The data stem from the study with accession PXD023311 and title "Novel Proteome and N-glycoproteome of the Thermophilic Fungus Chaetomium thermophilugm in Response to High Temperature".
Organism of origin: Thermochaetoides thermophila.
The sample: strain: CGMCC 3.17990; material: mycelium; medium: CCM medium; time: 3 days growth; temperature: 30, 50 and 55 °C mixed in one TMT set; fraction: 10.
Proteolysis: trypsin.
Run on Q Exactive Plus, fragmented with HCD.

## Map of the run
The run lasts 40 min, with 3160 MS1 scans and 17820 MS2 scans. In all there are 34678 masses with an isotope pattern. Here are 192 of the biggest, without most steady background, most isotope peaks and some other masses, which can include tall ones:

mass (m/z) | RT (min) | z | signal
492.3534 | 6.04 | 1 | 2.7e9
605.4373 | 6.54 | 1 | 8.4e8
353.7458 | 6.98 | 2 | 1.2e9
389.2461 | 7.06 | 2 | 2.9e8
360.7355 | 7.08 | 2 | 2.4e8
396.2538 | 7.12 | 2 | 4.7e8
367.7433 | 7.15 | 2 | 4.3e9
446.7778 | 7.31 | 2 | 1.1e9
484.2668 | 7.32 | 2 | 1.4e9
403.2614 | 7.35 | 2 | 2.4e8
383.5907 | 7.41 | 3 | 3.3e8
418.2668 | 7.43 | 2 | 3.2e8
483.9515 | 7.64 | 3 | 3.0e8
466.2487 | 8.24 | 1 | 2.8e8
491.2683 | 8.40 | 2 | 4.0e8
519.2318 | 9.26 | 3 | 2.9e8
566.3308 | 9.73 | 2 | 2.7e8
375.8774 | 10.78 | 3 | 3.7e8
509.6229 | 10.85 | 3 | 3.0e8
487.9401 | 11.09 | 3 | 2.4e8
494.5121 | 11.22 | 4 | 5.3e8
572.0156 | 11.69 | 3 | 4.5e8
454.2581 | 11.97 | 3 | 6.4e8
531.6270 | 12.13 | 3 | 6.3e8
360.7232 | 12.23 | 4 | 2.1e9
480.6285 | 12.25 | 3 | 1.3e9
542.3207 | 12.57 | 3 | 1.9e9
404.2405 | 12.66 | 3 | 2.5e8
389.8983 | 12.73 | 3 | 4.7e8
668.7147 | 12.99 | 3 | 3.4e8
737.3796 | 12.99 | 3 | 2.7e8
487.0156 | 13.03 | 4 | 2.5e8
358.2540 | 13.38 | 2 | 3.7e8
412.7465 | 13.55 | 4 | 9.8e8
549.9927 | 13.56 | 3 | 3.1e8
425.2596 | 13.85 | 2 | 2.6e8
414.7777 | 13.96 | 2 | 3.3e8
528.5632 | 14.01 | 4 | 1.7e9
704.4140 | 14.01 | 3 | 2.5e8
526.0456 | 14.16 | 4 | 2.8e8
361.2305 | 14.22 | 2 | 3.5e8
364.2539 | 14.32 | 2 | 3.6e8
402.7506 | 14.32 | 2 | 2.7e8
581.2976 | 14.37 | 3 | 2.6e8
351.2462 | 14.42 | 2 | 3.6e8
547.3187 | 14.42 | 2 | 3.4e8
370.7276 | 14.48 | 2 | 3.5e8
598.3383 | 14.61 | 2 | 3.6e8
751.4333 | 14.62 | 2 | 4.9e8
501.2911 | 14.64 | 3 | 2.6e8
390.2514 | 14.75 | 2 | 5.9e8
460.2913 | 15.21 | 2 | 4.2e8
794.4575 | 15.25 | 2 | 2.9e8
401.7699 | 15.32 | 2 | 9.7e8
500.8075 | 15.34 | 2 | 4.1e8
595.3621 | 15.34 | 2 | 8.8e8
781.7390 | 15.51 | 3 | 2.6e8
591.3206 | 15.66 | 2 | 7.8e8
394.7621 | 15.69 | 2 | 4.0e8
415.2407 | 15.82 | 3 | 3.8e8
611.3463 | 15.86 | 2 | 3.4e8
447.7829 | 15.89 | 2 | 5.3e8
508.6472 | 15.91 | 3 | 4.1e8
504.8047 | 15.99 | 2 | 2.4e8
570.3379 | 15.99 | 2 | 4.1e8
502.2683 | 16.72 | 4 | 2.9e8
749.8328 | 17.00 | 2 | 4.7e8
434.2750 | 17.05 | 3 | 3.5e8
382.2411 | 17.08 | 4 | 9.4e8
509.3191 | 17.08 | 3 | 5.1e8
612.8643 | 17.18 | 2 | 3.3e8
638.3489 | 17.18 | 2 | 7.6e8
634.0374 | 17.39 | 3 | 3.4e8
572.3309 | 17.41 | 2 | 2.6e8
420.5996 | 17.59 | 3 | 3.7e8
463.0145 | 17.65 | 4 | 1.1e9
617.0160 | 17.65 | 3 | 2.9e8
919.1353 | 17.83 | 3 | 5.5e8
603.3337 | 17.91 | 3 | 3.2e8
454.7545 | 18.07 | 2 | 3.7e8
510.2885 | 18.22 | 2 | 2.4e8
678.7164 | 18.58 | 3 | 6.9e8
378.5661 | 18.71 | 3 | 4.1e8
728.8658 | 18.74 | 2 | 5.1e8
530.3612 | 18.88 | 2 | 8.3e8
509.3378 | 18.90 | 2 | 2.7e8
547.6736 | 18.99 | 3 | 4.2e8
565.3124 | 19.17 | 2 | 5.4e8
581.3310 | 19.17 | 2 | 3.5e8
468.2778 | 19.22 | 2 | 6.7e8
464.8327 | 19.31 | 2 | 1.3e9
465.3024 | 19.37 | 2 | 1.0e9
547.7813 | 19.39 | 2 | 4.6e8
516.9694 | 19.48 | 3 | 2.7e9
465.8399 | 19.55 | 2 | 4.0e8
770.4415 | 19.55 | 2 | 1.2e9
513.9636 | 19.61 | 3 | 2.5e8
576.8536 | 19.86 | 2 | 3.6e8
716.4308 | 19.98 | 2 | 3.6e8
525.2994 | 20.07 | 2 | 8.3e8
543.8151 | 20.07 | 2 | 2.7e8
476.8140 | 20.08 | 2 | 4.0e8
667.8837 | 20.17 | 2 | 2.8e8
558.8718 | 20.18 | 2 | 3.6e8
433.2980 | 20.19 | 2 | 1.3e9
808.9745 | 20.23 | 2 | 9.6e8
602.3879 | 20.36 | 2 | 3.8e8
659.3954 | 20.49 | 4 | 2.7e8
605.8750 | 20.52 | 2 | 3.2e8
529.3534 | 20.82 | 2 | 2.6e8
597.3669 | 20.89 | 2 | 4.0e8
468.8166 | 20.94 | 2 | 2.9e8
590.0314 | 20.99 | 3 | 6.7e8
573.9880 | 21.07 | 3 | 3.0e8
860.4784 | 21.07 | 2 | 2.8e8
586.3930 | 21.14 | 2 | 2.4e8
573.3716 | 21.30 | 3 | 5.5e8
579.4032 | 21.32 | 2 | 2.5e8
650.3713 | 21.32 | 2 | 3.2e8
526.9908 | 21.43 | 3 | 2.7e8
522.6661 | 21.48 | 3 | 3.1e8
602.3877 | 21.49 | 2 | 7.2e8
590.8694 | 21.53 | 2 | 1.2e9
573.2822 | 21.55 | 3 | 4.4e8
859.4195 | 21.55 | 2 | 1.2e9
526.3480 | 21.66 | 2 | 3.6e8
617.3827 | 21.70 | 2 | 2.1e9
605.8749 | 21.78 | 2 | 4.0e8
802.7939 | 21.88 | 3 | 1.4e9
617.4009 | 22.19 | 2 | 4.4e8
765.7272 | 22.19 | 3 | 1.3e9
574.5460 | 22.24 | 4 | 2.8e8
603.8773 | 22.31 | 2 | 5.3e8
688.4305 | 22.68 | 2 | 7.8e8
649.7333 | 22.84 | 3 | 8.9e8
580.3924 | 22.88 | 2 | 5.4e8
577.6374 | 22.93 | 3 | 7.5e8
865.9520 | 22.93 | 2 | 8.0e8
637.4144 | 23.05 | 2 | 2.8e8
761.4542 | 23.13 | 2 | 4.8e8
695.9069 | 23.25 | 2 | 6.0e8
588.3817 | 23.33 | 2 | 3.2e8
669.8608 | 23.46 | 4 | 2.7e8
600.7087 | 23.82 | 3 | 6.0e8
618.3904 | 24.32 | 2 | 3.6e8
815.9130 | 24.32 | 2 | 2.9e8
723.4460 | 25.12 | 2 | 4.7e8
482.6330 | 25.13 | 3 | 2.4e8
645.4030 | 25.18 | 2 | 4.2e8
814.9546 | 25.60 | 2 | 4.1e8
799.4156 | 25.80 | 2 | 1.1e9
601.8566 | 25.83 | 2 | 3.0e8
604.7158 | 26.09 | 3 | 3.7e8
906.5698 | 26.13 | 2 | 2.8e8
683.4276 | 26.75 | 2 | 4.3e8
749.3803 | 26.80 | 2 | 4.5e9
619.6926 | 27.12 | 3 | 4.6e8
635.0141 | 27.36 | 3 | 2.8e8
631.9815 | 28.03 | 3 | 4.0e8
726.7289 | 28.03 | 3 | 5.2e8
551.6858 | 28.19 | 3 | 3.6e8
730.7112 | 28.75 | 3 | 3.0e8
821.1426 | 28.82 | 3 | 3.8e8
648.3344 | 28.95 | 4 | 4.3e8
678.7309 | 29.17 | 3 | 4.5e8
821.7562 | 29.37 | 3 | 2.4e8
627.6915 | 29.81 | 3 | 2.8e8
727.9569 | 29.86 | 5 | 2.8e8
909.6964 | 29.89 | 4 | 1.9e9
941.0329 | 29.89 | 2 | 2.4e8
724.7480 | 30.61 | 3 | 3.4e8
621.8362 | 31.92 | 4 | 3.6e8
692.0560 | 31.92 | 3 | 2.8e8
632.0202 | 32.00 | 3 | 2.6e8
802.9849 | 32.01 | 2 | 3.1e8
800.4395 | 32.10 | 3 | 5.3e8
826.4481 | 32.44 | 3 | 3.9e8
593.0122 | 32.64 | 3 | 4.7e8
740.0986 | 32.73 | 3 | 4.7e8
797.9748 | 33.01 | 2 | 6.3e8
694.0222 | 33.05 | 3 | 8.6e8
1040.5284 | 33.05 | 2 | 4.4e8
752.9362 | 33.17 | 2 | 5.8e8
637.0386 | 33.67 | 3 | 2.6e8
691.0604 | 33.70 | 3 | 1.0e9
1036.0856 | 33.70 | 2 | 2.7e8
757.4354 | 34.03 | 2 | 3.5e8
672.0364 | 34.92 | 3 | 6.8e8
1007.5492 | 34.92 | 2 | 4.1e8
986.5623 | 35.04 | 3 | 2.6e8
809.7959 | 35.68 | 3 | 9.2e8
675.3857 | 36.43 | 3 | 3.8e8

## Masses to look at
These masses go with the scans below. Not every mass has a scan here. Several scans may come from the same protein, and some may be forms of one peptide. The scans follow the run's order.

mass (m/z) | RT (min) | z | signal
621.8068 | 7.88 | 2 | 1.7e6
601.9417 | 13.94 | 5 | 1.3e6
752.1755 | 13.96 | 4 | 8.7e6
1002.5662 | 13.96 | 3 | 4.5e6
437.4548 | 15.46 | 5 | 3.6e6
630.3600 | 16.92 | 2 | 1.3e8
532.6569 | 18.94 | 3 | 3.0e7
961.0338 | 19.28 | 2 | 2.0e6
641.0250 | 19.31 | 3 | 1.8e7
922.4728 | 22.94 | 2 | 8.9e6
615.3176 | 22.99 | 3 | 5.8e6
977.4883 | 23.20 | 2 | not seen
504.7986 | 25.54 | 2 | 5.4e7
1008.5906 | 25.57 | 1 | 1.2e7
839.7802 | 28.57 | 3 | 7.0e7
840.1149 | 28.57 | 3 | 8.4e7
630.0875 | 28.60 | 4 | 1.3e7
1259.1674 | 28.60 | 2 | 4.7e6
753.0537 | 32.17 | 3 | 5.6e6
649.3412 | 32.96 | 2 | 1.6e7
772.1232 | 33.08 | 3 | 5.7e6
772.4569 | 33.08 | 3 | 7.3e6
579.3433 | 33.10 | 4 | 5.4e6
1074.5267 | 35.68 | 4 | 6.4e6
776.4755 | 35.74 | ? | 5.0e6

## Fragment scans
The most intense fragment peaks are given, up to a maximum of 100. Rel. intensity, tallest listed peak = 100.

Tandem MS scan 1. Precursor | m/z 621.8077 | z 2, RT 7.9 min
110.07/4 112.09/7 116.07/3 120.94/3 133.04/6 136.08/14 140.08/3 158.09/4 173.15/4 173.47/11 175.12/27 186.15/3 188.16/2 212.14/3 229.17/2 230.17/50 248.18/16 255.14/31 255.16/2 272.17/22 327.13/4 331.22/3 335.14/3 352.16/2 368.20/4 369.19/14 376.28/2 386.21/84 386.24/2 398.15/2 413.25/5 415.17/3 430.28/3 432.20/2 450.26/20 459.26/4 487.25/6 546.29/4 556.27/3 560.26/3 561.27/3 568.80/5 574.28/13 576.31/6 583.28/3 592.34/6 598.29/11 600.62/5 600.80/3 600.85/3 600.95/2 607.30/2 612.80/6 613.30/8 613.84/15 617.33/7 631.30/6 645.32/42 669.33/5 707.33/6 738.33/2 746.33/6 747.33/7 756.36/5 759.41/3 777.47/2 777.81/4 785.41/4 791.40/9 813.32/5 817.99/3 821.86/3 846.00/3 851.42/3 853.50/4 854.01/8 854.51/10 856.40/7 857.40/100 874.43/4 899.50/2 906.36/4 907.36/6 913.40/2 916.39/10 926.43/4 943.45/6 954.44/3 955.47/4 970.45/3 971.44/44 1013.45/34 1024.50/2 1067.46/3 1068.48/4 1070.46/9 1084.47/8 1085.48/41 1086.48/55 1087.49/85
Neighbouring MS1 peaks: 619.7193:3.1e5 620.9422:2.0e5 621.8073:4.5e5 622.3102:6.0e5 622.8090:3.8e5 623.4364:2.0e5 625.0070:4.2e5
ID: [TMT6plex]-PC[Carbamidomethyl]SAPDNPR [0.99]
Source protein: Phosphatidylserine decarboxylase proenzyme 2 (PSD2, G0SDP0, Chaetomium thermophilum)
Peak annotations: 112.09 [imm R-NH3]; 133.04 [imm C(cam)]; 158.09 [y(1)-NH3+]; 175.12 [y(1)+]; 230.17 [tag ion]; 255.14 [y(2)-NH3+]; 272.17 [y(2)+]; 327.13 [int. PDN]; 368.20 [y(3)-H2O+]; 369.19 [y(3)-NH3+]; 386.21 [y(3)+]; 459.26 [a(2)+]; 487.25 [b(2)+]; 546.29 [a(3)+]; 556.27 [b(3)-H2O+]; 574.28 [b(3)+]; 598.29 [y(5)+]; 612.80 [parent-H2O++]; 613.30 [parent-NH3++]; 617.33 [a(4)+]; 645.32 [b(4)+]; 669.33 [y(6)+]; 756.36 [y(7)+]; 857.40 [b(6)+]; 916.39 [y(8)+]; 943.45 [a(7)+]; 971.44 [b(7)+]

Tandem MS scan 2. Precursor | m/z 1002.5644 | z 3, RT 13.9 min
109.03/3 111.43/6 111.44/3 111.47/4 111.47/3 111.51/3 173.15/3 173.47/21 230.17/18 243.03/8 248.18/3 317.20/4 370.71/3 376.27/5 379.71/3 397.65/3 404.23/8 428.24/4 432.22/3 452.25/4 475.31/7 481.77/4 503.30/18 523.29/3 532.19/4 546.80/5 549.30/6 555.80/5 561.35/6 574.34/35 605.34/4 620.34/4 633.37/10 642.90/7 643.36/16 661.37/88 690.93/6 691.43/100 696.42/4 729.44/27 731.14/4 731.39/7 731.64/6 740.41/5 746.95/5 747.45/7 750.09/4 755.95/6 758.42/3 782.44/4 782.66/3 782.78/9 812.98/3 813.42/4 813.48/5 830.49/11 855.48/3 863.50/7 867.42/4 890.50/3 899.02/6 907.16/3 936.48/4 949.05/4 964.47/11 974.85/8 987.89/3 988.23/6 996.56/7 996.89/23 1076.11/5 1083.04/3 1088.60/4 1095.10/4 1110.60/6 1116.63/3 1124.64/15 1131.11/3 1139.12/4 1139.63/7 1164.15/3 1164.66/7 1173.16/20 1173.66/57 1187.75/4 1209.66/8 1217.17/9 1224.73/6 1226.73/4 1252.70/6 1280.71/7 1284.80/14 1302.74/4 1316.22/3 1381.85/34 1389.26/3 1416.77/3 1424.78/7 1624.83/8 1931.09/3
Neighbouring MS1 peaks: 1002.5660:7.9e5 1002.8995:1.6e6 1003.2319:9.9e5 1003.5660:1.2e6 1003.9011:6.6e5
ID: [TMT6plex]-SSVASPPPSAVATNEPPK[TMT6plex]TPAGQK[TMT6plex] [0.99]
Source protein: Small ribosomal subunit protein uS10m (CTHT_0022500, G0S4E2, Chaetomium thermophilum)
Peak annotations: 230.17 [tag ion]; 317.20 [b(1)+]; 376.27 [y(1)+]; 404.23 [b(2)+]; 452.25 [int. PPSAV]; 475.31 [a(3)+]; 503.30 [b(3)+]; 523.29 [int. PPSAVA]; 549.30 [int. PPPSAV]; 561.35 [y(3)+]; 574.34 [b(4)+]; 633.37 [a(5)+]; 642.90 [y(8)++]; 643.36 [b(5)-H2O+]; 661.37 [b(5)+]; 691.43 [y(9)++]; 729.44 [y(5)+]; 740.41 [b(6)-H2O+]; 746.95 [y(10)-H2O++]; 747.45 [y(10)-NH3++]; 755.95 [y(10)++]; 758.42 [b(6)+]; 812.98 [y(11)++]; 813.48 [y(11)++ M+1]; 830.49 [y(6)+]; 855.48 [b(7)+]; 863.50 [y(12)++]; 890.50 [y(13)-NH3++]; 899.02 [y(13)++]; 996.56 [parent-H2O+++]; 996.89 [parent-NH3+++]; 1076.11 [y(17)++]; 1088.60 [b(18)++]; 1110.60 [b(10)+]; 1124.64 [y(18)++]; 1139.12 [b(19)++]; 1139.63 [b(19)++ M+1]; 1164.15 [y(19)-H2O++]; 1164.66 [y(19)-NH3++]; 1173.16 [y(19)++]; 1187.75 [y(7)+]; 1209.66 [b(11)+]; 1280.71 [b(12)+]; 1284.80 [y(8)+]; 1381.85 [y(9)+]; 1624.83 [b(15)+]

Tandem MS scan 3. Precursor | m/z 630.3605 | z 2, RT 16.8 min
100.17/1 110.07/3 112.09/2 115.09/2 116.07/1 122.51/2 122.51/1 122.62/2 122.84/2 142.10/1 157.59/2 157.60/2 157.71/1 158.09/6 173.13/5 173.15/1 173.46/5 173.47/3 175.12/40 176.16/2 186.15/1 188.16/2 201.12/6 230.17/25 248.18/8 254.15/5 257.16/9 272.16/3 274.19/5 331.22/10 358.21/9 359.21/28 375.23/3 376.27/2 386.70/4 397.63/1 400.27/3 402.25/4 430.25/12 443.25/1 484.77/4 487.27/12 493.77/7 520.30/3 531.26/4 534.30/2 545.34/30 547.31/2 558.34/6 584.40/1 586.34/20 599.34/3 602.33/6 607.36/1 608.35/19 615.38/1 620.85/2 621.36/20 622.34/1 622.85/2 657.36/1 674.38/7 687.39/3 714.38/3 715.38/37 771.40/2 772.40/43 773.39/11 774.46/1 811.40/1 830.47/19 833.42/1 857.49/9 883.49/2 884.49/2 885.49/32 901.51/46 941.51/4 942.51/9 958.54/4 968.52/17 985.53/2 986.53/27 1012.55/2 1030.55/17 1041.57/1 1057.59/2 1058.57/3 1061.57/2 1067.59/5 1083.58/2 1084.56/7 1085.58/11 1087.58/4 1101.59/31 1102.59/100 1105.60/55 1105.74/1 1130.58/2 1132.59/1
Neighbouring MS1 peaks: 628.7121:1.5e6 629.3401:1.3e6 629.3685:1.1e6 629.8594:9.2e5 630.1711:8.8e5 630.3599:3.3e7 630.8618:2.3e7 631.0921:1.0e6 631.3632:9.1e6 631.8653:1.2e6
ID: [TMT6plex]-EAGVEGLTVR [0.99]
Source protein: S-formylglutathione hydrolase (CTHT_0070110, G0SHI2, Chaetomium thermophilum)
Peak annotations: 112.09 [imm R-NH3]; 158.09 [y(1)-NH3+]; 173.13 [int. TV-CO]; 175.12 [y(1)+]; 201.12 [int. TV]; 230.17 [tag ion]; 254.15 [int. GLT-H2O]; 257.16 [y(2)-NH3+]; 272.16 [int. GLT]; 274.19 [y(2)+]; 331.22 [a(1)+]; 358.21 [y(3)-NH3+]; 359.21 [b(1)+]; 375.23 [y(3)+]; 402.25 [a(2)+]; 430.25 [b(2)+]; 487.27 [b(3)+]; 545.34 [y(5)+]; 558.34 [a(4)+]; 586.34 [b(4)+]; 621.36 [parent-H2O++]; 657.36 [y(6)-NH3+]; 674.38 [y(6)+]; 687.39 [a(5)+]; 715.38 [b(5)+]; 772.40 [b(6)+]; 830.47 [y(8)+]; 857.49 [a(7)+]; 883.49 [y(9)-H2O+]; 885.49 [b(7)+]; 901.51 [y(9)+]; 958.54 [a(8)+]; 968.52 [b(8)-H2O+]; 986.53 [b(8)+]; 1067.59 [b(9)-H2O+]

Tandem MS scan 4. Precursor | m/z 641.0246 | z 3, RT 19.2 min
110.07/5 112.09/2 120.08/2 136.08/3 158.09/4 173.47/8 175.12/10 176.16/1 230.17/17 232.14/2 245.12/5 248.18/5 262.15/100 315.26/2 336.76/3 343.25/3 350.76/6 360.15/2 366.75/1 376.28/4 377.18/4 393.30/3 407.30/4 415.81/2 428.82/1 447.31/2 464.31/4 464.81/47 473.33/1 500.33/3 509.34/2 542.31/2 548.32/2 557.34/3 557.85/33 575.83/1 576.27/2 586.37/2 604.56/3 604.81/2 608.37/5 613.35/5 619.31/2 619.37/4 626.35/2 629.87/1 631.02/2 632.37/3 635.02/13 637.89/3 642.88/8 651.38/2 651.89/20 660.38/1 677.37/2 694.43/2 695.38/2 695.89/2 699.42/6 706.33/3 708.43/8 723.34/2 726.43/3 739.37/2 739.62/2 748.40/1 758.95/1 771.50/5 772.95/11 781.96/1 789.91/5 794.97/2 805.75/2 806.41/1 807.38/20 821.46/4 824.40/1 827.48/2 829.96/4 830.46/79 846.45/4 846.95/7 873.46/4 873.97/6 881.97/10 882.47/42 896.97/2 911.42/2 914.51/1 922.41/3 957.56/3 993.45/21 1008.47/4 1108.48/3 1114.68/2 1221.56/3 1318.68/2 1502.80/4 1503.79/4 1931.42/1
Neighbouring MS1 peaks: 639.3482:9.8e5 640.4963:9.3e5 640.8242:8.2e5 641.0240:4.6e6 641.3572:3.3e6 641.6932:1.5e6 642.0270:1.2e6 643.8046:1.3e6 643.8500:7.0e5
ID: [TMT6plex]-LK[TMT6plex]LDADTSLEDSR [0.99]
Source protein: Small ribosomal subunit protein uS10m (CTHT_0022500, G0S4E2, Chaetomium thermophilum)
Peak annotations: 112.09 [imm R-NH3]; 158.09 [y(1)-NH3+]; 175.12 [y(1)+]; 230.17 [tag ion]; 245.12 [y(2)-NH3+]; 262.15 [y(2)+]; 315.26 [a(1)+]; 343.25 [b(1)+]; 350.76 [b(2)++]; 360.15 [y(3)-NH3+]; 377.18 [y(3)+]; 407.30 [b(3)++]; 464.81 [b(4)++]; 500.33 [b(5)++]; 557.85 [b(6)++]; 586.37 [int. K[TMT6plex]LD]; 608.37 [b(7)++]; 619.31 [y(5)+]; 635.02 [parent-H2O+++]; 642.88 [b(8)-H2O++]; 651.89 [b(8)++]; 699.42 [b(9)-H2O++]; 706.33 [y(6)+]; 708.43 [b(9)++]; 772.95 [b(10)++]; 789.91 [y(12)++]; 807.38 [y(7)+]; 821.46 [b(11)-H2O++]; 830.46 [b(11)++]; 922.41 [y(8)+]; 993.45 [y(9)+]; 1108.48 [y(10)+]; 1114.68 [b(6)+]; 1221.56 [y(11)+]

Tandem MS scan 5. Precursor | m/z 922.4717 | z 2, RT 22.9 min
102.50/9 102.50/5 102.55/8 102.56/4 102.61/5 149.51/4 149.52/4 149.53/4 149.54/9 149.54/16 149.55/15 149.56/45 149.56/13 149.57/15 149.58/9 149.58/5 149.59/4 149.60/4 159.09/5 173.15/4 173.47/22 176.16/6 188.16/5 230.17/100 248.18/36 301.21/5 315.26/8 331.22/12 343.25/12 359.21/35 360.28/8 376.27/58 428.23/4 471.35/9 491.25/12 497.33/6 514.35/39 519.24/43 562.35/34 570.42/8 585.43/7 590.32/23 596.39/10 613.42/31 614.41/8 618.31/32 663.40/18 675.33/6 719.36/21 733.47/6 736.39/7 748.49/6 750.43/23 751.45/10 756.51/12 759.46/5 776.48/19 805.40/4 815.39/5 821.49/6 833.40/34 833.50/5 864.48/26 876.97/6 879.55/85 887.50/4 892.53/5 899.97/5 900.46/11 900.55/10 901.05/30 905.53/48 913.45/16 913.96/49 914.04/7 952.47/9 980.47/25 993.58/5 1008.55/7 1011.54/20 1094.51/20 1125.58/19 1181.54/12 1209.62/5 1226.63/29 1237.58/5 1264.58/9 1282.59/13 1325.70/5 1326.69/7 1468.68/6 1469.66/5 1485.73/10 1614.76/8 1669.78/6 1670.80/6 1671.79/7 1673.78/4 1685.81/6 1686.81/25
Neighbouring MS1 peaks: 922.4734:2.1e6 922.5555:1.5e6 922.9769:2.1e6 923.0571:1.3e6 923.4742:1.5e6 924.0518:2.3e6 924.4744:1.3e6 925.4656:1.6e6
ID: [TMT6plex]-EC[Carbamidomethyl]VTNFNSTWK[TMT6plex] [0.99]
Source protein: Small ribosomal subunit protein uS10m (CTHT_0022500, G0S4E2, Chaetomium thermophilum)
Peak annotations: 159.09 [imm W]; 230.17 [tag ion]; 331.22 [a(1)+]; 359.21 [b(1)+]; 376.27 [y(1)+]; 491.25 [a(2)+]; 519.24 [b(2)+]; 562.35 [y(2)+]; 590.32 [a(3)+]; 618.31 [b(3)+]; 663.40 [y(3)+]; 719.36 [b(4)+]; 750.43 [y(4)+]; 805.40 [a(5)+]; 815.39 [b(5)-H2O+]; 833.40 [b(5)+]; 864.48 [y(5)+]; 913.96 [parent-NH3++]; 952.47 [a(6)+]; 980.47 [b(6)+]; 1011.54 [y(6)+]; 1094.51 [b(7)+]; 1125.58 [y(7)+]; 1181.54 [b(8)+]; 1209.62 [y(8)-NH3+]; 1226.63 [y(8)+]; 1264.58 [b(9)-H2O+]; 1282.59 [b(9)+]; 1325.70 [y(9)+]; 1326.69 [y(9)+ M+1]; 1468.68 [b(10)+]; 1485.73 [y(10)+]

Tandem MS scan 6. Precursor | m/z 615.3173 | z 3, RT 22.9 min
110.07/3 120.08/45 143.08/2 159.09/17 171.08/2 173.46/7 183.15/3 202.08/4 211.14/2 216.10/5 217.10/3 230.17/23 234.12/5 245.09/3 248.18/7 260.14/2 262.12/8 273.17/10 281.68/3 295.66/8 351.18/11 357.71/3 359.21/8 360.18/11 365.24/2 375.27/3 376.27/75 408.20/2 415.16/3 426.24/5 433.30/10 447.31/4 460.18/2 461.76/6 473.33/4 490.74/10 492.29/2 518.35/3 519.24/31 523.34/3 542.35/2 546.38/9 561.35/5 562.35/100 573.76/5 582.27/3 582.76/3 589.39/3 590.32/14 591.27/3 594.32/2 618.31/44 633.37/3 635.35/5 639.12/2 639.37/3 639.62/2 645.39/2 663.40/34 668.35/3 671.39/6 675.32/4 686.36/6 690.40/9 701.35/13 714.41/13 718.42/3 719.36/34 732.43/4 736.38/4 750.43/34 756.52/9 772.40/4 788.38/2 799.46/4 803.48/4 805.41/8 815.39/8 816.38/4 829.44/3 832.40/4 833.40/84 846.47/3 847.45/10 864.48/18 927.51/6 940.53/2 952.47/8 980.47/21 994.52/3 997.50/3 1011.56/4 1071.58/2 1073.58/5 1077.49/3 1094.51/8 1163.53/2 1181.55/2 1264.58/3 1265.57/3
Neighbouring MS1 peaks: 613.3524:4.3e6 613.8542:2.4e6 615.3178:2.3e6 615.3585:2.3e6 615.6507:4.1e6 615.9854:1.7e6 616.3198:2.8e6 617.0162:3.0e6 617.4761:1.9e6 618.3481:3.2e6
Same neutral mass as scan 5, at another charge and at about the same time. Recurring here: that scan's b(6)+, b(7)+, b(8)+, y(1)+, y(2)+, y(3)+, y(4)+ and y(5)+.
ID: [TMT6plex]-EC[Carbamidomethyl]VTNFNSTWK[TMT6plex] [0.99]
Source protein: Small ribosomal subunit protein uS10m (CTHT_0022500, G0S4E2, Chaetomium thermophilum)
Peak annotations: 120.08 [imm F]; 159.09 [imm W]; 202.08 [int. NS]; 216.10 [int. TN]; 230.17 [tag ion]; 234.12 [int. NF-CO]; 262.12 [int. NF]; 273.17 [y(2)-NH3++]; 281.68 [y(2)++]; 359.21 [b(1)+]; 376.27 [y(1)+]; 519.24 [b(2)+]; 562.35 [y(2)+]; 590.32 [a(3)+]; 618.31 [b(3)+]; 645.39 [y(3)-H2O+]; 663.40 [y(3)+]; 701.35 [b(4)-H2O+]; 719.36 [b(4)+]; 732.43 [y(4)-H2O+]; 750.43 [y(4)+]; 805.41 [a(5)+]; 815.39 [b(5)-H2O+]; 816.38 [b(5)-NH3+]; 833.40 [b(5)+]; 846.47 [y(5)-H2O+]; 847.45 [y(5)-NH3+]; 864.48 [y(5)+]; 952.47 [a(6)+]; 980.47 [b(6)+]; 994.52 [y(6)-NH3+]; 1077.49 [b(7)-NH3+]; 1094.51 [b(7)+]; 1163.53 [b(8)-H2O+]; 1181.55 [b(8)+]; 1264.58 [b(9)-H2O+]; 1265.57 [b(9)-NH3+]

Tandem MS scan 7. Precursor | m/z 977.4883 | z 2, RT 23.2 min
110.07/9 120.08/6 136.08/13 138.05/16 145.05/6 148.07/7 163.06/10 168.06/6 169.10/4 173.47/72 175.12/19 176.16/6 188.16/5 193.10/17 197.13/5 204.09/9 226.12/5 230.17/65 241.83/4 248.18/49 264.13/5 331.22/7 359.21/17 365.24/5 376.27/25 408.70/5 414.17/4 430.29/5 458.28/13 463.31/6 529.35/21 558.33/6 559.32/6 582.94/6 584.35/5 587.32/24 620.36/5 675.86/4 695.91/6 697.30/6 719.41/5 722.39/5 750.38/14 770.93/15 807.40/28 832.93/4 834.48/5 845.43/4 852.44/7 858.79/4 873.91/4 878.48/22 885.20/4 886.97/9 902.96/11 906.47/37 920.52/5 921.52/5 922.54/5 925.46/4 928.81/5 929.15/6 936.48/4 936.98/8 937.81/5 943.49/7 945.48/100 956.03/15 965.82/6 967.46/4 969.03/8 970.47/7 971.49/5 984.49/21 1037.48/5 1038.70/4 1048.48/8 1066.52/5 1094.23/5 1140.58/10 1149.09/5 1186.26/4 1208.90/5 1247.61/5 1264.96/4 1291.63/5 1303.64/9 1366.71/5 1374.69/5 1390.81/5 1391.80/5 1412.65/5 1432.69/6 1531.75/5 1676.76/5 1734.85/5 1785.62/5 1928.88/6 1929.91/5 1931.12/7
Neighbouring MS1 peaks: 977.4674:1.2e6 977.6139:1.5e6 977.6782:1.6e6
ID: [TMT6plex]-EVEYGVPM[Oxidation]C[Carbamidomethyl]DLQLR [0.90]
Source protein: Small ribosomal subunit protein uS10m (CTHT_0022500, G0S4E2, Chaetomium thermophilum)
Peak annotations: 136.08 [imm Y]; 175.12 [y(1)+]; 230.17 [tag ion]; 331.22 [a(1)+]; 359.21 [b(1)+]; 430.29 [a(2)+]; 458.28 [b(2)+]; 529.35 [y(4)+]; 559.32 [a(3)+]; 587.32 [b(3)+]; 722.39 [a(4)+]; 750.38 [b(4)+]; 807.40 [b(5)+]; 878.48 [a(6)+]; 906.47 [b(6)+]; 945.48 [parent-CH4SO++]; 984.49 [y(8)-CH4SO+]; 1048.48 [y(8)+]; 1140.58 [y(10)-CH4SO+]; 1303.64 [y(11)-CH4SO+]; 1432.69 [y(12)-CH4SO+]; 1531.75 [y(13)-CH4SO+]

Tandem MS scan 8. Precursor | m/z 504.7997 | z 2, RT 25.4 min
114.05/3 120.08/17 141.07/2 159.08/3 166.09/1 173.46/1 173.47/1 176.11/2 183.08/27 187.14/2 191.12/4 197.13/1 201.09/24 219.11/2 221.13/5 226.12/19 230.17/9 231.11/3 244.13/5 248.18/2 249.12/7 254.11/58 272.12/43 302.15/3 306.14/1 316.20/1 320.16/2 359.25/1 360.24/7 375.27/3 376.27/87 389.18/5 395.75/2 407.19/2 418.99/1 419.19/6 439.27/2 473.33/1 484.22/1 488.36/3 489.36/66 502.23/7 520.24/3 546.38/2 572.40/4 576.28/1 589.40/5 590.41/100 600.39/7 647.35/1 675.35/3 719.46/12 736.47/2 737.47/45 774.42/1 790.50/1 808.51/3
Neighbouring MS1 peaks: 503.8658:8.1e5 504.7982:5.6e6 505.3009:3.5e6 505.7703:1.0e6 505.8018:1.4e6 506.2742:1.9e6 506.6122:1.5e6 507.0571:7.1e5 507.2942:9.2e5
ID: [Acetyl]-ASAFTIK[TMT6plex] [0.99]
Source protein: S-formylglutathione hydrolase (CTHT_0070110, G0SHI2, Chaetomium thermophilum)
Peak annotations: 114.05 [b(1)+]; 120.08 [imm F]; 141.07 [int. SA-H2O]; 159.08 [int. SA]; 183.08 [b(2)-H2O+]; 191.12 [int. AF-CO]; 201.09 [b(2)+]; 219.11 [int. AF]; 221.13 [int. FT-CO]; 230.17 [tag ion]; 231.11 [int. FT-H2O]; 244.13 [a(3)+]; 249.12 [int. FT]; 254.11 [b(3)-H2O+]; 272.12 [b(3)+]; 302.15 [int. AFT-H2O]; 306.14 [int. SAF]; 320.16 [int. AFT]; 359.25 [y(1)-NH3+]; 360.24 [y(4)-H2O++]; 376.27 [y(1)+]; 395.75 [y(5)-H2O++]; 407.19 [int. SAFT]; 419.19 [b(4)+]; 439.27 [y(6)-H2O++]; 489.36 [y(2)+]; 502.23 [b(5)-H2O+]; 520.24 [b(5)+]; 572.40 [y(3)-H2O+]; 590.41 [y(3)+]; 719.46 [y(4)-H2O+]; 737.47 [y(4)+]; 790.50 [y(5)-H2O+]; 808.51 [y(5)+]

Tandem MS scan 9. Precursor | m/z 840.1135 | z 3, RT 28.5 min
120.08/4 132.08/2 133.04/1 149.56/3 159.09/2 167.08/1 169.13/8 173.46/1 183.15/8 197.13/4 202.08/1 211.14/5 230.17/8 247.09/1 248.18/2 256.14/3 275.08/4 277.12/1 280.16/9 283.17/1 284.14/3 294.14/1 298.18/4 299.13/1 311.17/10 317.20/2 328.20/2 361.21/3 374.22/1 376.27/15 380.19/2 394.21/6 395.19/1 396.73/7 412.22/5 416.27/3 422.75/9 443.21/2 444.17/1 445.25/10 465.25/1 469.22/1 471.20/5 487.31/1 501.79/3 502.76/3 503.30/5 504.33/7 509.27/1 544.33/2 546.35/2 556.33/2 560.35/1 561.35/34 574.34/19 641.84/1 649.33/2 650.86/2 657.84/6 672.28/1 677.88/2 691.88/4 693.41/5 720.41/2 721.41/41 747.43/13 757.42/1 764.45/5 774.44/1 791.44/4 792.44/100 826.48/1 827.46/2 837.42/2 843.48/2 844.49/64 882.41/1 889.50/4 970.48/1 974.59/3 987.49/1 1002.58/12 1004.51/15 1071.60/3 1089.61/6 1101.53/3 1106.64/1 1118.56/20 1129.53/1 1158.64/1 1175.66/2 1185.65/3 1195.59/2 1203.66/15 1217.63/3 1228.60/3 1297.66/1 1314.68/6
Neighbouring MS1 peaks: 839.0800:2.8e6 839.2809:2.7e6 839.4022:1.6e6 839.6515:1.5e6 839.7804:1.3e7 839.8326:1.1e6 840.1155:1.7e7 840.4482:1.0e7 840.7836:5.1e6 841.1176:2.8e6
ID: [TMT6plex]-SVSAFAPISNPVNC[Carbamidomethyl]PWGQK[TMT6plex] at M+1 [0.99]
Source protein: S-formylglutathione hydrolase (CTHT_0070110, G0SHI2, Chaetomium thermophilum)
Peak annotations: 120.08 [imm F]; 133.04 [imm C(cam)]; 159.09 [imm W]; 169.13 [int. PV-CO]; 183.15 [int. PI-CO]; 197.13 [int. PV]; 202.08 [int. SN]; 211.14 [int. PI]; 230.17 [tag ion]; 247.09 [int. NC[Carbamidomethyl]-CO]; 256.14 [int. PW-CO]; 275.08 [int. NC[Carbamidomethyl]]; 280.16 [int. PIS-H2O]; 284.14 [int. PW]; 298.18 [int. PIS]; 299.13 [int. SNP]; 311.17 [int. NPV]; 317.20 [b(1)+]; 374.22 [y(4)++]; 376.27 [y(1)+]; 412.22 [int. PISN]; 416.27 [b(2)+]; 422.75 [y(5)++]; 444.17 [int. C[Carbamidomethyl]PW]; 469.22 [int. PWGQ]; 471.20 [int. PVNC[Carbamidomethyl]]; 487.31 [y(2)-NH3+]; 502.76 [y(6)++]; 503.30 [b(3)+]; 504.33 [y(2)+]; 509.27 [int. PISNP]; 544.33 [y(3)-NH3+]; 546.35 [a(4)+]; 556.33 [b(4)-H2O+]; 561.35 [y(3)+]; 574.34 [b(4)+]; 649.33 [y(9)-NH3++]; 657.84 [y(9)++]; 693.41 [a(5)+]; 721.41 [b(5)+]; 747.43 [y(4)+]; 764.45 [a(6)+]; 774.44 [b(6)-H2O+]; 792.44 [b(6)+]; 827.46 [y(5)-NH3+]; 844.49 [y(5)+]; 889.50 [b(7)+]; 974.59 [a(8)+]; 987.49 [y(6)-NH3+]; 1002.58 [b(8)+]; 1004.51 [y(6)+]; 1071.60 [b(9)-H2O+]; 1089.61 [b(9)+]; 1101.53 [y(7)-NH3+]; 1118.56 [y(7)+]; 1175.66 [a(10)+]; 1185.65 [b(10)-H2O+]; 1203.66 [b(10)+]; 1217.63 [y(8)+]; 1297.66 [y(9)-NH3+]; 1314.68 [y(9)+]

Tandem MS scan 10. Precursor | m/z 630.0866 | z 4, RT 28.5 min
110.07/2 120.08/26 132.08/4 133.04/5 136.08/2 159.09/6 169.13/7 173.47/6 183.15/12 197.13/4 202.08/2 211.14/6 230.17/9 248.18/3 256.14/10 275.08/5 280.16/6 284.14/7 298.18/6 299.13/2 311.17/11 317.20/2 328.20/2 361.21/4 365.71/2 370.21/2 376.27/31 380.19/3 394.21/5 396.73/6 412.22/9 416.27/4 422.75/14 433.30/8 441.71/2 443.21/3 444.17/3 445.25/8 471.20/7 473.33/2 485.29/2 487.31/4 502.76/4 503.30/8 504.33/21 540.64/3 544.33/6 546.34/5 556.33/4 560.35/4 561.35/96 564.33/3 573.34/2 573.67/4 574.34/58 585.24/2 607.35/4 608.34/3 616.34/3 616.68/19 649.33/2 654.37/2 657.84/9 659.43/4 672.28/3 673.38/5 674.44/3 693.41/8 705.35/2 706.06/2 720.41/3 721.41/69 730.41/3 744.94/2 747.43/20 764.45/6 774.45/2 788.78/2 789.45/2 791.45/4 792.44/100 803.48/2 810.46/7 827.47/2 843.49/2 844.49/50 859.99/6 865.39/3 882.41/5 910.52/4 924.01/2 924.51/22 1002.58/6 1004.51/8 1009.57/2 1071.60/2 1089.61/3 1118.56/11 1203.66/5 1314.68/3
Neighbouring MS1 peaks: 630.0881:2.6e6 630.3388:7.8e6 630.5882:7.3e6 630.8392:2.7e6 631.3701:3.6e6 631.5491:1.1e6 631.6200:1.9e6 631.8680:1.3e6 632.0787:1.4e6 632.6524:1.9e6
ID: [TMT6plex]-SVSAFAPISNPVNC[Carbamidomethyl]PWGQK[TMT6plex] [0.99]
Source protein: S-formylglutathione hydrolase (CTHT_0070110, G0SHI2, Chaetomium thermophilum)
Peak annotations: 120.08 [imm F]; 133.04 [imm C(cam)]; 159.09 [imm W]; 169.13 [int. PV-CO]; 183.15 [int. PI-CO]; 197.13 [int. PV]; 202.08 [int. SN]; 211.14 [int. PI]; 230.17 [tag ion]; 256.14 [int. PW-CO]; 275.08 [int. NC[Carbamidomethyl]]; 280.16 [int. PIS-H2O]; 284.14 [int. PW]; 298.18 [int. PIS]; 299.13 [int. SNP]; 311.17 [int. NPV]; 317.20 [b(1)+]; 365.71 [y(4)-NH3++]; 376.27 [y(1)+]; 412.22 [int. PISN]; 416.27 [b(2)+]; 422.75 [y(5)++]; 444.17 [int. C[Carbamidomethyl]PW]; 471.20 [int. PVNC[Carbamidomethyl]]; 485.29 [b(3)-H2O+]; 487.31 [y(2)-NH3+]; 502.76 [y(6)++]; 503.30 [b(3)+]; 504.33 [y(2)+]; 544.33 [y(3)-NH3+]; 546.34 [a(4)+]; 556.33 [b(4)-H2O+]; 561.35 [y(3)+]; 574.34 [b(4)+]; 608.34 [int. PISNPV]; 649.33 [y(9)-NH3++]; 657.84 [y(9)++]; 693.41 [a(5)+]; 721.41 [b(5)+]; 730.41 [y(4)-NH3+]; 747.43 [y(4)+]; 764.45 [a(6)+]; 792.44 [b(6)+]; 827.47 [y(5)-NH3+]; 844.49 [y(5)+]; 1002.58 [b(8)+]; 1004.51 [y(6)+]; 1071.60 [b(9)-H2O+]; 1089.61 [b(9)+]; 1118.56 [y(7)+]; 1203.66 [b(10)+]; 1314.68 [y(9)+]

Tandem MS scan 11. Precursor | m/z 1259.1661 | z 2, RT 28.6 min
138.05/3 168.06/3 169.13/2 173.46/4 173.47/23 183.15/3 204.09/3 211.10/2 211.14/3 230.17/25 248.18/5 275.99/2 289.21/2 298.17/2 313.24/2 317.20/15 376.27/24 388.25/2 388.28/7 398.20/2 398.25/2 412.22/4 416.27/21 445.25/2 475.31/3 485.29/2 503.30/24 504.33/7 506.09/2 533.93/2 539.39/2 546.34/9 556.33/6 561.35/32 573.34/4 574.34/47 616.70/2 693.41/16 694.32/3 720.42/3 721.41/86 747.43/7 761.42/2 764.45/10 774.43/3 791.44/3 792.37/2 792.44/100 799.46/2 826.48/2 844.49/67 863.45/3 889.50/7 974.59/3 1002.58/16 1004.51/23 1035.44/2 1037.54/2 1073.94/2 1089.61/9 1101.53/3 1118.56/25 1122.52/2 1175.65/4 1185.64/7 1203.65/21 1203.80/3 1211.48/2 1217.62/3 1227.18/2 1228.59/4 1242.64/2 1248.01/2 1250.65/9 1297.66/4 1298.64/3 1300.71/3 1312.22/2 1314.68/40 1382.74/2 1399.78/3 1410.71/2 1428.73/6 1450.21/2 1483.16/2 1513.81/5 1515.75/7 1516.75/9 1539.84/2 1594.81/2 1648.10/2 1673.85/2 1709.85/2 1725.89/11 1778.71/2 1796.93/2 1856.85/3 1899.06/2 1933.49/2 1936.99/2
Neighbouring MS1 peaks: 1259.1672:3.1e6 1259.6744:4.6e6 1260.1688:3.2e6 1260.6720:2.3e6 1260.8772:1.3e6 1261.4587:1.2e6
Same neutral mass as scan 10, at another charge and at about the same time. Recurring here: scan 10's y(1)+, y(2)+, y(3)+, y(4)+, y(5)+, y(6)+, y(7)+ and y(9)+.
ID: [TMT6plex]-SVSAFAPISNPVNC[Carbamidomethyl]PWGQK[TMT6plex] [0.99]
Source protein: S-formylglutathione hydrolase (CTHT_0070110, G0SHI2, Chaetomium thermophilum)
Peak annotations: 183.15 [int. PI-CO]; 211.14 [int. PI]; 230.17 [tag ion]; 289.21 [a(1)+]; 298.17 [int. PIS]; 317.20 [b(1)+]; 376.27 [y(1)+]; 388.28 [a(2)+]; 412.22 [int. PISN]; 416.27 [b(2)+]; 475.31 [a(3)+]; 485.29 [b(3)-H2O+]; 503.30 [b(3)+]; 504.33 [y(2)+]; 546.34 [a(4)+]; 556.33 [b(4)-H2O+]; 561.35 [y(3)+]; 574.34 [b(4)+]; 693.41 [a(5)+]; 721.41 [b(5)+]; 747.43 [y(4)+]; 764.45 [a(6)+]; 774.43 [b(6)-H2O+]; 792.44 [b(6)+]; 844.49 [y(5)+]; 863.45 [y(13)++]; 889.50 [b(7)+]; 974.59 [a(8)+]; 1002.58 [b(8)+]; 1004.51 [y(6)+]; 1089.61 [b(9)+]; 1101.53 [y(7)-NH3+]; 1118.56 [y(7)+]; 1175.65 [a(10)+]; 1185.64 [b(10)-H2O+]; 1203.65 [b(10)+]; 1217.62 [y(8)+]; 1250.65 [parent-NH3++]; 1300.71 [b(11)+]; 1314.68 [y(9)+]; 1382.74 [b(12)-NH3+]; 1399.78 [b(12)+]; 1428.73 [y(10)+]; 1513.81 [b(13)+]; 1515.75 [y(11)+]; 1516.75 [y(11)+ M+1]; 1673.85 [b(14)+]; 1725.89 [y(13)+]; 1796.93 [y(14)+]

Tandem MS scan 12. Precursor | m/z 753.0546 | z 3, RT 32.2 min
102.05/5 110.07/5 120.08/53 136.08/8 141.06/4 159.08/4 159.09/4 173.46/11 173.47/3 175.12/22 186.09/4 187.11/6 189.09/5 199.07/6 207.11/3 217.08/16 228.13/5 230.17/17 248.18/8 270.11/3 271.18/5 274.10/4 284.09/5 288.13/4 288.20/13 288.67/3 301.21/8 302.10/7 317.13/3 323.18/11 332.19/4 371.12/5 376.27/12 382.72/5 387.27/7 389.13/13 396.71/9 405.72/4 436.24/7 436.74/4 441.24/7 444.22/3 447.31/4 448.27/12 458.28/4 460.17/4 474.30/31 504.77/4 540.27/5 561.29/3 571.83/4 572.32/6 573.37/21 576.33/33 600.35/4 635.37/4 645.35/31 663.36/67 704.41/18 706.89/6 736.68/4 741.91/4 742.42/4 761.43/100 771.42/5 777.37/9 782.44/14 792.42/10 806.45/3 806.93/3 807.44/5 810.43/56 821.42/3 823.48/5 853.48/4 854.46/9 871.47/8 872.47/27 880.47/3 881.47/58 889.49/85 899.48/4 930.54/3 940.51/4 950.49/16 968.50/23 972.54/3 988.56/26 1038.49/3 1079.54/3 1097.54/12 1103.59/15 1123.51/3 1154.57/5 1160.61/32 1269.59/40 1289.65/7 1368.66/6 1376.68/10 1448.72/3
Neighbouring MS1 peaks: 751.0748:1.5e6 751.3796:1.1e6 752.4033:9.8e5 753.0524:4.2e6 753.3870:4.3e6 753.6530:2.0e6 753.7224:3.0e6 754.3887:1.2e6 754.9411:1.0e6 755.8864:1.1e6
ID: [TMT6plex]-AFQSFASEGDVQGMVSVLR [0.99]
Source protein: Ring finger-like protein (CTHT_0045280, G0S9C0, Chaetomium thermophilum)
Peak annotations: 102.05 [imm E]; 120.08 [imm F]; 141.06 [int. AS-H2O]; 159.08 [int. AS]; 175.12 [y(1)+]; 186.09 [int. QG]; 187.11 [int. VS]; 189.09 [int. SE-CO]; 199.07 [int. SE-H2O]; 217.08 [int. SE]; 228.13 [int. VQ]; 230.17 [tag ion]; 271.18 [y(2)-NH3+]; 274.10 [int. SEG]; 284.09 [int. EGD-H2O]; 288.20 [y(2)+]; 301.21 [b(1)+]; 302.10 [int. EGD]; 317.13 [int. QGM]; 387.27 [y(3)+]; 389.13 [int. SEGD]; 436.24 [y(8)-H2O++]; 436.74 [y(8)-NH3++]; 448.27 [b(2)+]; 474.30 [y(4)+]; 573.37 [y(5)+]; 576.33 [b(3)+]; 635.37 [a(4)+]; 645.35 [b(4)-H2O+]; 663.36 [b(4)+]; 704.41 [y(6)+]; 761.43 [y(7)+]; 782.44 [a(5)+]; 792.42 [b(5)-H2O+]; 810.43 [b(5)+]; 871.47 [y(8)-H2O+]; 872.47 [y(8)-NH3+]; 881.47 [b(6)+]; 889.49 [y(8)+]; 940.51 [a(7)+]; 950.49 [b(7)-H2O+]; 968.50 [b(7)+]; 988.56 [y(9)+]; 1079.54 [b(8)-H2O+]; 1097.54 [b(8)+]; 1103.59 [y(10)+]; 1154.57 [b(9)+]; 1160.61 [y(11)+]; 1269.59 [b(10)+]; 1289.65 [y(12)+]; 1368.66 [b(11)+]; 1376.68 [y(13)+]

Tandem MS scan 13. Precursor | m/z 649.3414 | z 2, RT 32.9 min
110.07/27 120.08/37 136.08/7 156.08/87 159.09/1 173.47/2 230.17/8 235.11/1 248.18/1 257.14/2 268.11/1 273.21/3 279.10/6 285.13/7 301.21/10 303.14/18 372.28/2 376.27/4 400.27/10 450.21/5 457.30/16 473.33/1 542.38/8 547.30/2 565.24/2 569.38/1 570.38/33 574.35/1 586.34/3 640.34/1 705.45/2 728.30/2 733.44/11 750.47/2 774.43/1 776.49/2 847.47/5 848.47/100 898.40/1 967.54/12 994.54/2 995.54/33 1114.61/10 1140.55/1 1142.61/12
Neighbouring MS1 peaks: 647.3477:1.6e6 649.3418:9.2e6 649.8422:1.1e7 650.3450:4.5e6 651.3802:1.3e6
ID: [TMT6plex]-AVGIYDFFH [0.99]
Source protein: Small ribosomal subunit protein uS10m (CTHT_0022500, G0S4E2, Chaetomium thermophilum)
Peak annotations: 110.07 [imm H]; 120.08 [imm F]; 136.08 [imm Y]; 156.08 [y(1)+]; 230.17 [tag ion]; 273.21 [a(1)+]; 279.10 [int. YD]; 285.13 [y(2)-H2O+]; 301.21 [b(1)+]; 303.14 [y(2)+]; 372.28 [a(2)+]; 400.27 [b(2)+]; 450.21 [y(3)+]; 457.30 [b(3)+]; 542.38 [a(4)+]; 565.24 [y(4)+]; 570.38 [b(4)+]; 640.34 [parent-H2O++]; 705.45 [a(5)+]; 728.30 [y(5)+]; 733.44 [b(5)+]; 848.47 [b(6)+]; 898.40 [y(7)+]; 967.54 [a(7)+]; 995.54 [b(7)+]; 1114.61 [a(8)+]; 1142.61 [b(8)+]

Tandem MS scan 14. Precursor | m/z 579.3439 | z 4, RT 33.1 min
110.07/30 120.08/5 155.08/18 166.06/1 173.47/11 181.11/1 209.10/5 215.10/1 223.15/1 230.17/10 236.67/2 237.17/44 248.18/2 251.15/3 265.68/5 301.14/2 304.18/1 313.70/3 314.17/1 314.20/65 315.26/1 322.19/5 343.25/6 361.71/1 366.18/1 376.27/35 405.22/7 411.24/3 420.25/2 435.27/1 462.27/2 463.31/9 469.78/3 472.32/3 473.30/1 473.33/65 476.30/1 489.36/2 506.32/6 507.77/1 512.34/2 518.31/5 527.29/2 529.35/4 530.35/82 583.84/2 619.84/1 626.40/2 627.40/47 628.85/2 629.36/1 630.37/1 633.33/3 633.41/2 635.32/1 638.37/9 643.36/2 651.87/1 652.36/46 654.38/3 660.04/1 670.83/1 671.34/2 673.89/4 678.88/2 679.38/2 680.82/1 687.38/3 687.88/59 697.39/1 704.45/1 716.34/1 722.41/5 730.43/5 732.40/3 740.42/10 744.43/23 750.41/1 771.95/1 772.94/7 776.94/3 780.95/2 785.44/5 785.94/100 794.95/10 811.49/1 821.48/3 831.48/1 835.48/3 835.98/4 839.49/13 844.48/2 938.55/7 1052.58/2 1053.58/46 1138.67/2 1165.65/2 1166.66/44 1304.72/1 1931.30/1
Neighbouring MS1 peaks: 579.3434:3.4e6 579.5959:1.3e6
ID: [TMT6plex]-LYFSVVDLHALTVPGPK[TMT6plex] [0.99]
Source protein: Small ribosomal subunit protein uS10m (CTHT_0022500, G0S4E2, Chaetomium thermophilum)
Peak annotations: 110.07 [imm H]; 120.08 [imm F]; 155.08 [int. PG]; 181.11 [int. HA-CO]; 209.10 [int. HA]; 215.10 [int. VD]; 223.15 [int. LH-CO]; 230.17 [tag ion]; 237.17 [y(2)++]; 251.15 [int. LH]; 265.68 [y(3)++]; 314.17 [int. VVD]; 314.20 [y(4)++]; 315.26 [a(1)+]; 322.19 [int. LHA]; 343.25 [b(1)+]; 366.18 [int. DLH]; 376.27 [y(1)+]; 435.27 [int. LHAL]; 473.33 [y(2)+]; 506.32 [b(2)+]; 512.34 [y(3)-H2O+]; 530.35 [y(3)+]; 627.40 [y(4)+]; 643.36 [b(9)-H2O++]; 652.36 [b(9)++]; 678.88 [b(10)-H2O++]; 679.38 [b(10)-H2O++ M+1]; 687.88 [b(10)++]; 722.41 [b(4)-H2O+]; 740.42 [b(4)+]; 744.43 [b(11)++]; 785.94 [b(12)-H2O++]; 794.95 [b(12)++]; 811.49 [a(5)+]; 821.48 [b(5)-H2O+]; 835.48 [b(13)-H2O++]; 835.98 [b(13)-H2O++ M+1]; 839.49 [b(5)+]; 844.48 [b(13)++]; 938.55 [b(6)+]; 1053.58 [b(7)+]; 1138.67 [a(8)+]; 1166.66 [b(8)+]

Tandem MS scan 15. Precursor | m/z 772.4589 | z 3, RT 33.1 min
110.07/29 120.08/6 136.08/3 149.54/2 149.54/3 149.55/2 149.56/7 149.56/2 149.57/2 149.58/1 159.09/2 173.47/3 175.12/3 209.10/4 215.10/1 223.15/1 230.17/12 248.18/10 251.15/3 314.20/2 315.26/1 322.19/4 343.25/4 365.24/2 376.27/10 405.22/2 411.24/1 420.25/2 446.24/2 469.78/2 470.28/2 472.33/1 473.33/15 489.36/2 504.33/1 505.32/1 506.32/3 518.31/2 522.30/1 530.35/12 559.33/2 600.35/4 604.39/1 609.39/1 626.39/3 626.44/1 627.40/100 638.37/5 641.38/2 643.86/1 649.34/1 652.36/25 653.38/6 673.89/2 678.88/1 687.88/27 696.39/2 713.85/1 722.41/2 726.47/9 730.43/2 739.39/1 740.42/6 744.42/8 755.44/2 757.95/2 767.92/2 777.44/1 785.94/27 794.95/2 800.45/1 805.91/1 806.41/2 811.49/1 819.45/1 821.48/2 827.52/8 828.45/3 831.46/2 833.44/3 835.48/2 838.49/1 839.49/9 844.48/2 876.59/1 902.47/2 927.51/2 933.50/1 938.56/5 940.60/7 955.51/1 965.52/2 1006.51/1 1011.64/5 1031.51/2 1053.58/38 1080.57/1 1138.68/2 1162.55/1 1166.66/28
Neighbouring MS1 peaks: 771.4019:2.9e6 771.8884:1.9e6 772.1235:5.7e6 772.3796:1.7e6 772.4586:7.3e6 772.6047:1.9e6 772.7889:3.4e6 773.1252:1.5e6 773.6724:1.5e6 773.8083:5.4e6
ID: [TMT6plex]-LYFSVVDLHALTVPGPK[TMT6plex] at M+1 [0.99]
Source protein: Small ribosomal subunit protein uS10m (CTHT_0022500, G0S4E2, Chaetomium thermophilum)
Peak annotations: 110.07 [imm H]; 120.08 [imm F]; 136.08 [imm Y]; 209.10 [int. HA]; 215.10 [int. VD]; 223.15 [int. LH-CO]; 230.17 [tag ion]; 251.15 [int. LH]; 314.20 [y(4)++]; 315.26 [a(1)+]; 322.19 [int. LHA]; 343.25 [b(1)+]; 376.27 [y(1)+]; 473.33 [y(2)+]; 506.32 [b(2)+]; 530.35 [y(3)+]; 609.39 [y(4)-H2O+]; 627.40 [y(4)+]; 652.36 [b(9)++]; 678.88 [b(10)-H2O++]; 687.88 [b(10)++]; 722.41 [b(4)-H2O+]; 726.47 [y(5)+]; 740.42 [b(4)+]; 744.42 [b(11)++]; 785.94 [b(12)-H2O++]; 794.95 [b(12)++]; 811.49 [a(5)+]; 821.48 [b(5)-H2O+]; 827.52 [y(6)+]; 835.48 [b(13)-H2O++]; 839.49 [b(5)+]; 844.48 [b(13)++]; 938.56 [b(6)+]; 940.60 [y(7)+]; 1011.64 [y(8)+]; 1053.58 [b(7)+]; 1166.66 [b(8)+]

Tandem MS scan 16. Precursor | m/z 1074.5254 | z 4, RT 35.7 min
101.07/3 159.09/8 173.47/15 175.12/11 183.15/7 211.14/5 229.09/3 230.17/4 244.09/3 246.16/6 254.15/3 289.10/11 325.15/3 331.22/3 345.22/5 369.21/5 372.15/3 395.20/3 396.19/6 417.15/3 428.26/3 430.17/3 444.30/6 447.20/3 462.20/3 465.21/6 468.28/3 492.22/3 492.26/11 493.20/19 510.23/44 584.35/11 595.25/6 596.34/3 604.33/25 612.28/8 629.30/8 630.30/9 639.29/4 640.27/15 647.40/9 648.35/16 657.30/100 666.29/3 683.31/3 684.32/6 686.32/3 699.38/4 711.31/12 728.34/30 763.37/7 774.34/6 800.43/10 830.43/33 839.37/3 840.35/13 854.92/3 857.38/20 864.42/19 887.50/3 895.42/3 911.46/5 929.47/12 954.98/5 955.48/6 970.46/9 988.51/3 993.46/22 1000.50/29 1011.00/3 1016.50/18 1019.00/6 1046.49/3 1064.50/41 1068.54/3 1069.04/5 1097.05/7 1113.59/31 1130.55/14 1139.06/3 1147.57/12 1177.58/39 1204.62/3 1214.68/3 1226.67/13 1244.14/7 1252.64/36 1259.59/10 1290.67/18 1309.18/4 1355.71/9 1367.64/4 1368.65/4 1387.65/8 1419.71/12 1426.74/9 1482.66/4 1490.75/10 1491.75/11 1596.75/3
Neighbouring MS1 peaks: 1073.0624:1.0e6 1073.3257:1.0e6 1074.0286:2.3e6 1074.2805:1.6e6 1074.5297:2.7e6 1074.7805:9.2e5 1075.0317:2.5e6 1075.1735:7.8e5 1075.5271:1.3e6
ID: [TMT6plex]-TLC[Carbamidomethyl]PEWNEQC[Carbamidomethyl]Q[Deamidated]LPITGVQSLLLDVC[Carbamidomethyl]C[Carbamidomethyl]WDK[TMT6plex]DR at M+2 [0.55] / [TMT6plex]-TLC[Carbamidomethyl]PEWNEQC[Carbamidomethyl]QLPITGVQSLLLDVC[Carbamidomethyl]C[Carbamidomethyl]WDK[TMT6plex]DR at M+3 [0.35]
Either deamidation, or the instrument picked a heavier isotope.
Source protein: Phosphatidylserine decarboxylase proenzyme 2 (PSD2, G0SDP0, Chaetomium thermophilum)
Peak annotations, taking the likeliest candidate: 101.07 [imm Q]; 159.09 [imm W]; 175.12 [y(1)+]; 230.17 [tag ion]; 331.22 [b(1)+]; 369.21 [int. PITG]; 372.15 [int. NEQ]; 430.17 [int. EWN]; 444.30 [b(2)+]; 468.28 [int. PITGV]; 596.34 [int. PITGVQ]; 604.33 [b(3)+]; 647.40 [y(3)+]; 684.32 [y(8)++]; 830.43 [b(5)+]; 854.92 [y(11)++]; 911.46 [y(12)++]; 954.98 [y(13)++]; 955.48 [y(13)++ M+1]; 988.51 [a(6)+]; 1016.50 [b(6)+]; 1019.00 [y(14)++]; 1068.54 [y(15)++]; 1069.04 [y(15)++ M+1]; 1097.05 [y(16)++]; 1130.55 [b(7)+]; 1139.06 [y(17)-NH3++]; 1147.57 [y(17)++]; 1252.64 [y(19)++]; 1259.59 [b(8)+]; 1309.18 [y(20)++]; 1367.64 [y(8)+]; 1368.65 [y(8)+ M+1]; 1387.65 [b(9)+]; 1482.66 [y(9)+]

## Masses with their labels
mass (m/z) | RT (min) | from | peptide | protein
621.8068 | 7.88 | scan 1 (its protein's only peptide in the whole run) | [TMT6plex]-PC[Carbamidomethyl]SAPDNPR | PSD2 (rests on one peptide)
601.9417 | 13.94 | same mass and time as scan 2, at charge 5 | [TMT6plex]-SSVASPPPSAVATNEPPK[TMT6plex]TPAGQK[TMT6plex] | Small ribosomal subunit protein uS10m (G0S4E2)
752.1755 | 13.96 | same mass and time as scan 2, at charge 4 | [TMT6plex]-SSVASPPPSAVATNEPPK[TMT6plex]TPAGQK[TMT6plex] | Small ribosomal subunit protein uS10m (G0S4E2)
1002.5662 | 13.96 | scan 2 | [TMT6plex]-SSVASPPPSAVATNEPPK[TMT6plex]TPAGQK[TMT6plex] | Small ribosomal subunit protein uS10m (G0S4E2)
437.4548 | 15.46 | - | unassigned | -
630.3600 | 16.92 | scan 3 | [TMT6plex]-EAGVEGLTVR | S-formylglutathione hydrolase (G0SHI2)
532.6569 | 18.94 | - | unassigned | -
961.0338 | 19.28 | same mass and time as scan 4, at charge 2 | [TMT6plex]-LK[TMT6plex]LDADTSLEDSR | Small ribosomal subunit protein uS10m (G0S4E2)
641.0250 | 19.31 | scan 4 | [TMT6plex]-LK[TMT6plex]LDADTSLEDSR | Small ribosomal subunit protein uS10m (G0S4E2)
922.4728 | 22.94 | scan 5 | [TMT6plex]-EC[Carbamidomethyl]VTNFNSTWK[TMT6plex] | Small ribosomal subunit protein uS10m (G0S4E2)
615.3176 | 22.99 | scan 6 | [TMT6plex]-EC[Carbamidomethyl]VTNFNSTWK[TMT6plex] | Small ribosomal subunit protein uS10m (G0S4E2)
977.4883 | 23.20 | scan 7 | [TMT6plex]-EVEYGVPM[Oxidation]C[Carbamidomethyl]DLQLR | Small ribosomal subunit protein uS10m (G0S4E2)
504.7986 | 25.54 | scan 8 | [Acetyl]-ASAFTIK[TMT6plex] | S-formylglutathione hydrolase (G0SHI2)
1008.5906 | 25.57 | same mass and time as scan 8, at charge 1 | [Acetyl]-ASAFTIK[TMT6plex] | S-formylglutathione hydrolase (G0SHI2)
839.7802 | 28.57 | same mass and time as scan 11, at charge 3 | [TMT6plex]-SVSAFAPISNPVNC[Carbamidomethyl]PWGQK[TMT6plex] | S-formylglutathione hydrolase (G0SHI2)
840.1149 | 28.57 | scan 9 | [TMT6plex]-SVSAFAPISNPVNC[Carbamidomethyl]PWGQK[TMT6plex] at M+1 | S-formylglutathione hydrolase (G0SHI2)
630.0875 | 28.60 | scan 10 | [TMT6plex]-SVSAFAPISNPVNC[Carbamidomethyl]PWGQK[TMT6plex] | S-formylglutathione hydrolase (G0SHI2)
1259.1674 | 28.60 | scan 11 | [TMT6plex]-SVSAFAPISNPVNC[Carbamidomethyl]PWGQK[TMT6plex] | S-formylglutathione hydrolase (G0SHI2)
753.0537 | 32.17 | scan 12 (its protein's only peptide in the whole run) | [TMT6plex]-AFQSFASEGDVQGMVSVLR | Ring finger-like protein (G0S9C0) (rests on one peptide)
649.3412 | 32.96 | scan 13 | [TMT6plex]-AVGIYDFFH | Small ribosomal subunit protein uS10m (G0S4E2)
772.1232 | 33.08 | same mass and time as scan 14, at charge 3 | [TMT6plex]-LYFSVVDLHALTVPGPK[TMT6plex] | Small ribosomal subunit protein uS10m (G0S4E2)
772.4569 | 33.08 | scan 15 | [TMT6plex]-LYFSVVDLHALTVPGPK[TMT6plex] at M+1 | Small ribosomal subunit protein uS10m (G0S4E2)
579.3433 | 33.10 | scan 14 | [TMT6plex]-LYFSVVDLHALTVPGPK[TMT6plex] | Small ribosomal subunit protein uS10m (G0S4E2)
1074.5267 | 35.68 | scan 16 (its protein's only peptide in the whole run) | [TMT6plex]-TLC[Carbamidomethyl]PEWNEQC[Carbamidomethyl]Q[Deamidated]LPITGVQSLLLDVC[Carbamidomethyl]C[Carbamidomethyl]WDK[TMT6plex]DR at M+2 (uncertain) | PSD2 (rests on one peptide)
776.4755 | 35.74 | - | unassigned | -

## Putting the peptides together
- Scans 1 and 16: 2 peptides of Phosphatidylserine decarboxylase proenzyme 2 (PSD2, G0SDP0, Chaetomium thermophilum). These scans cover residues 85-115 and 854-862 of its 1113 residues.
- Scans 2, 4, 5, 6, 7, 13, 14 and 15: 6 peptides of Small ribosomal subunit protein uS10m (CTHT_0022500, G0S4E2, Chaetomium thermophilum). These scans cover residues 109-132, 158-171, 403-419, 480-492, 535-545 and 703-711 of its 711 residues.
- Scans 3, 8, 9, 10 and 11: 3 peptides of S-formylglutathione hydrolase (CTHT_0070110, G0SHI2, Chaetomium thermophilum). These scans cover residues 2-8, 177-195 and 258-267 of its 297 residues.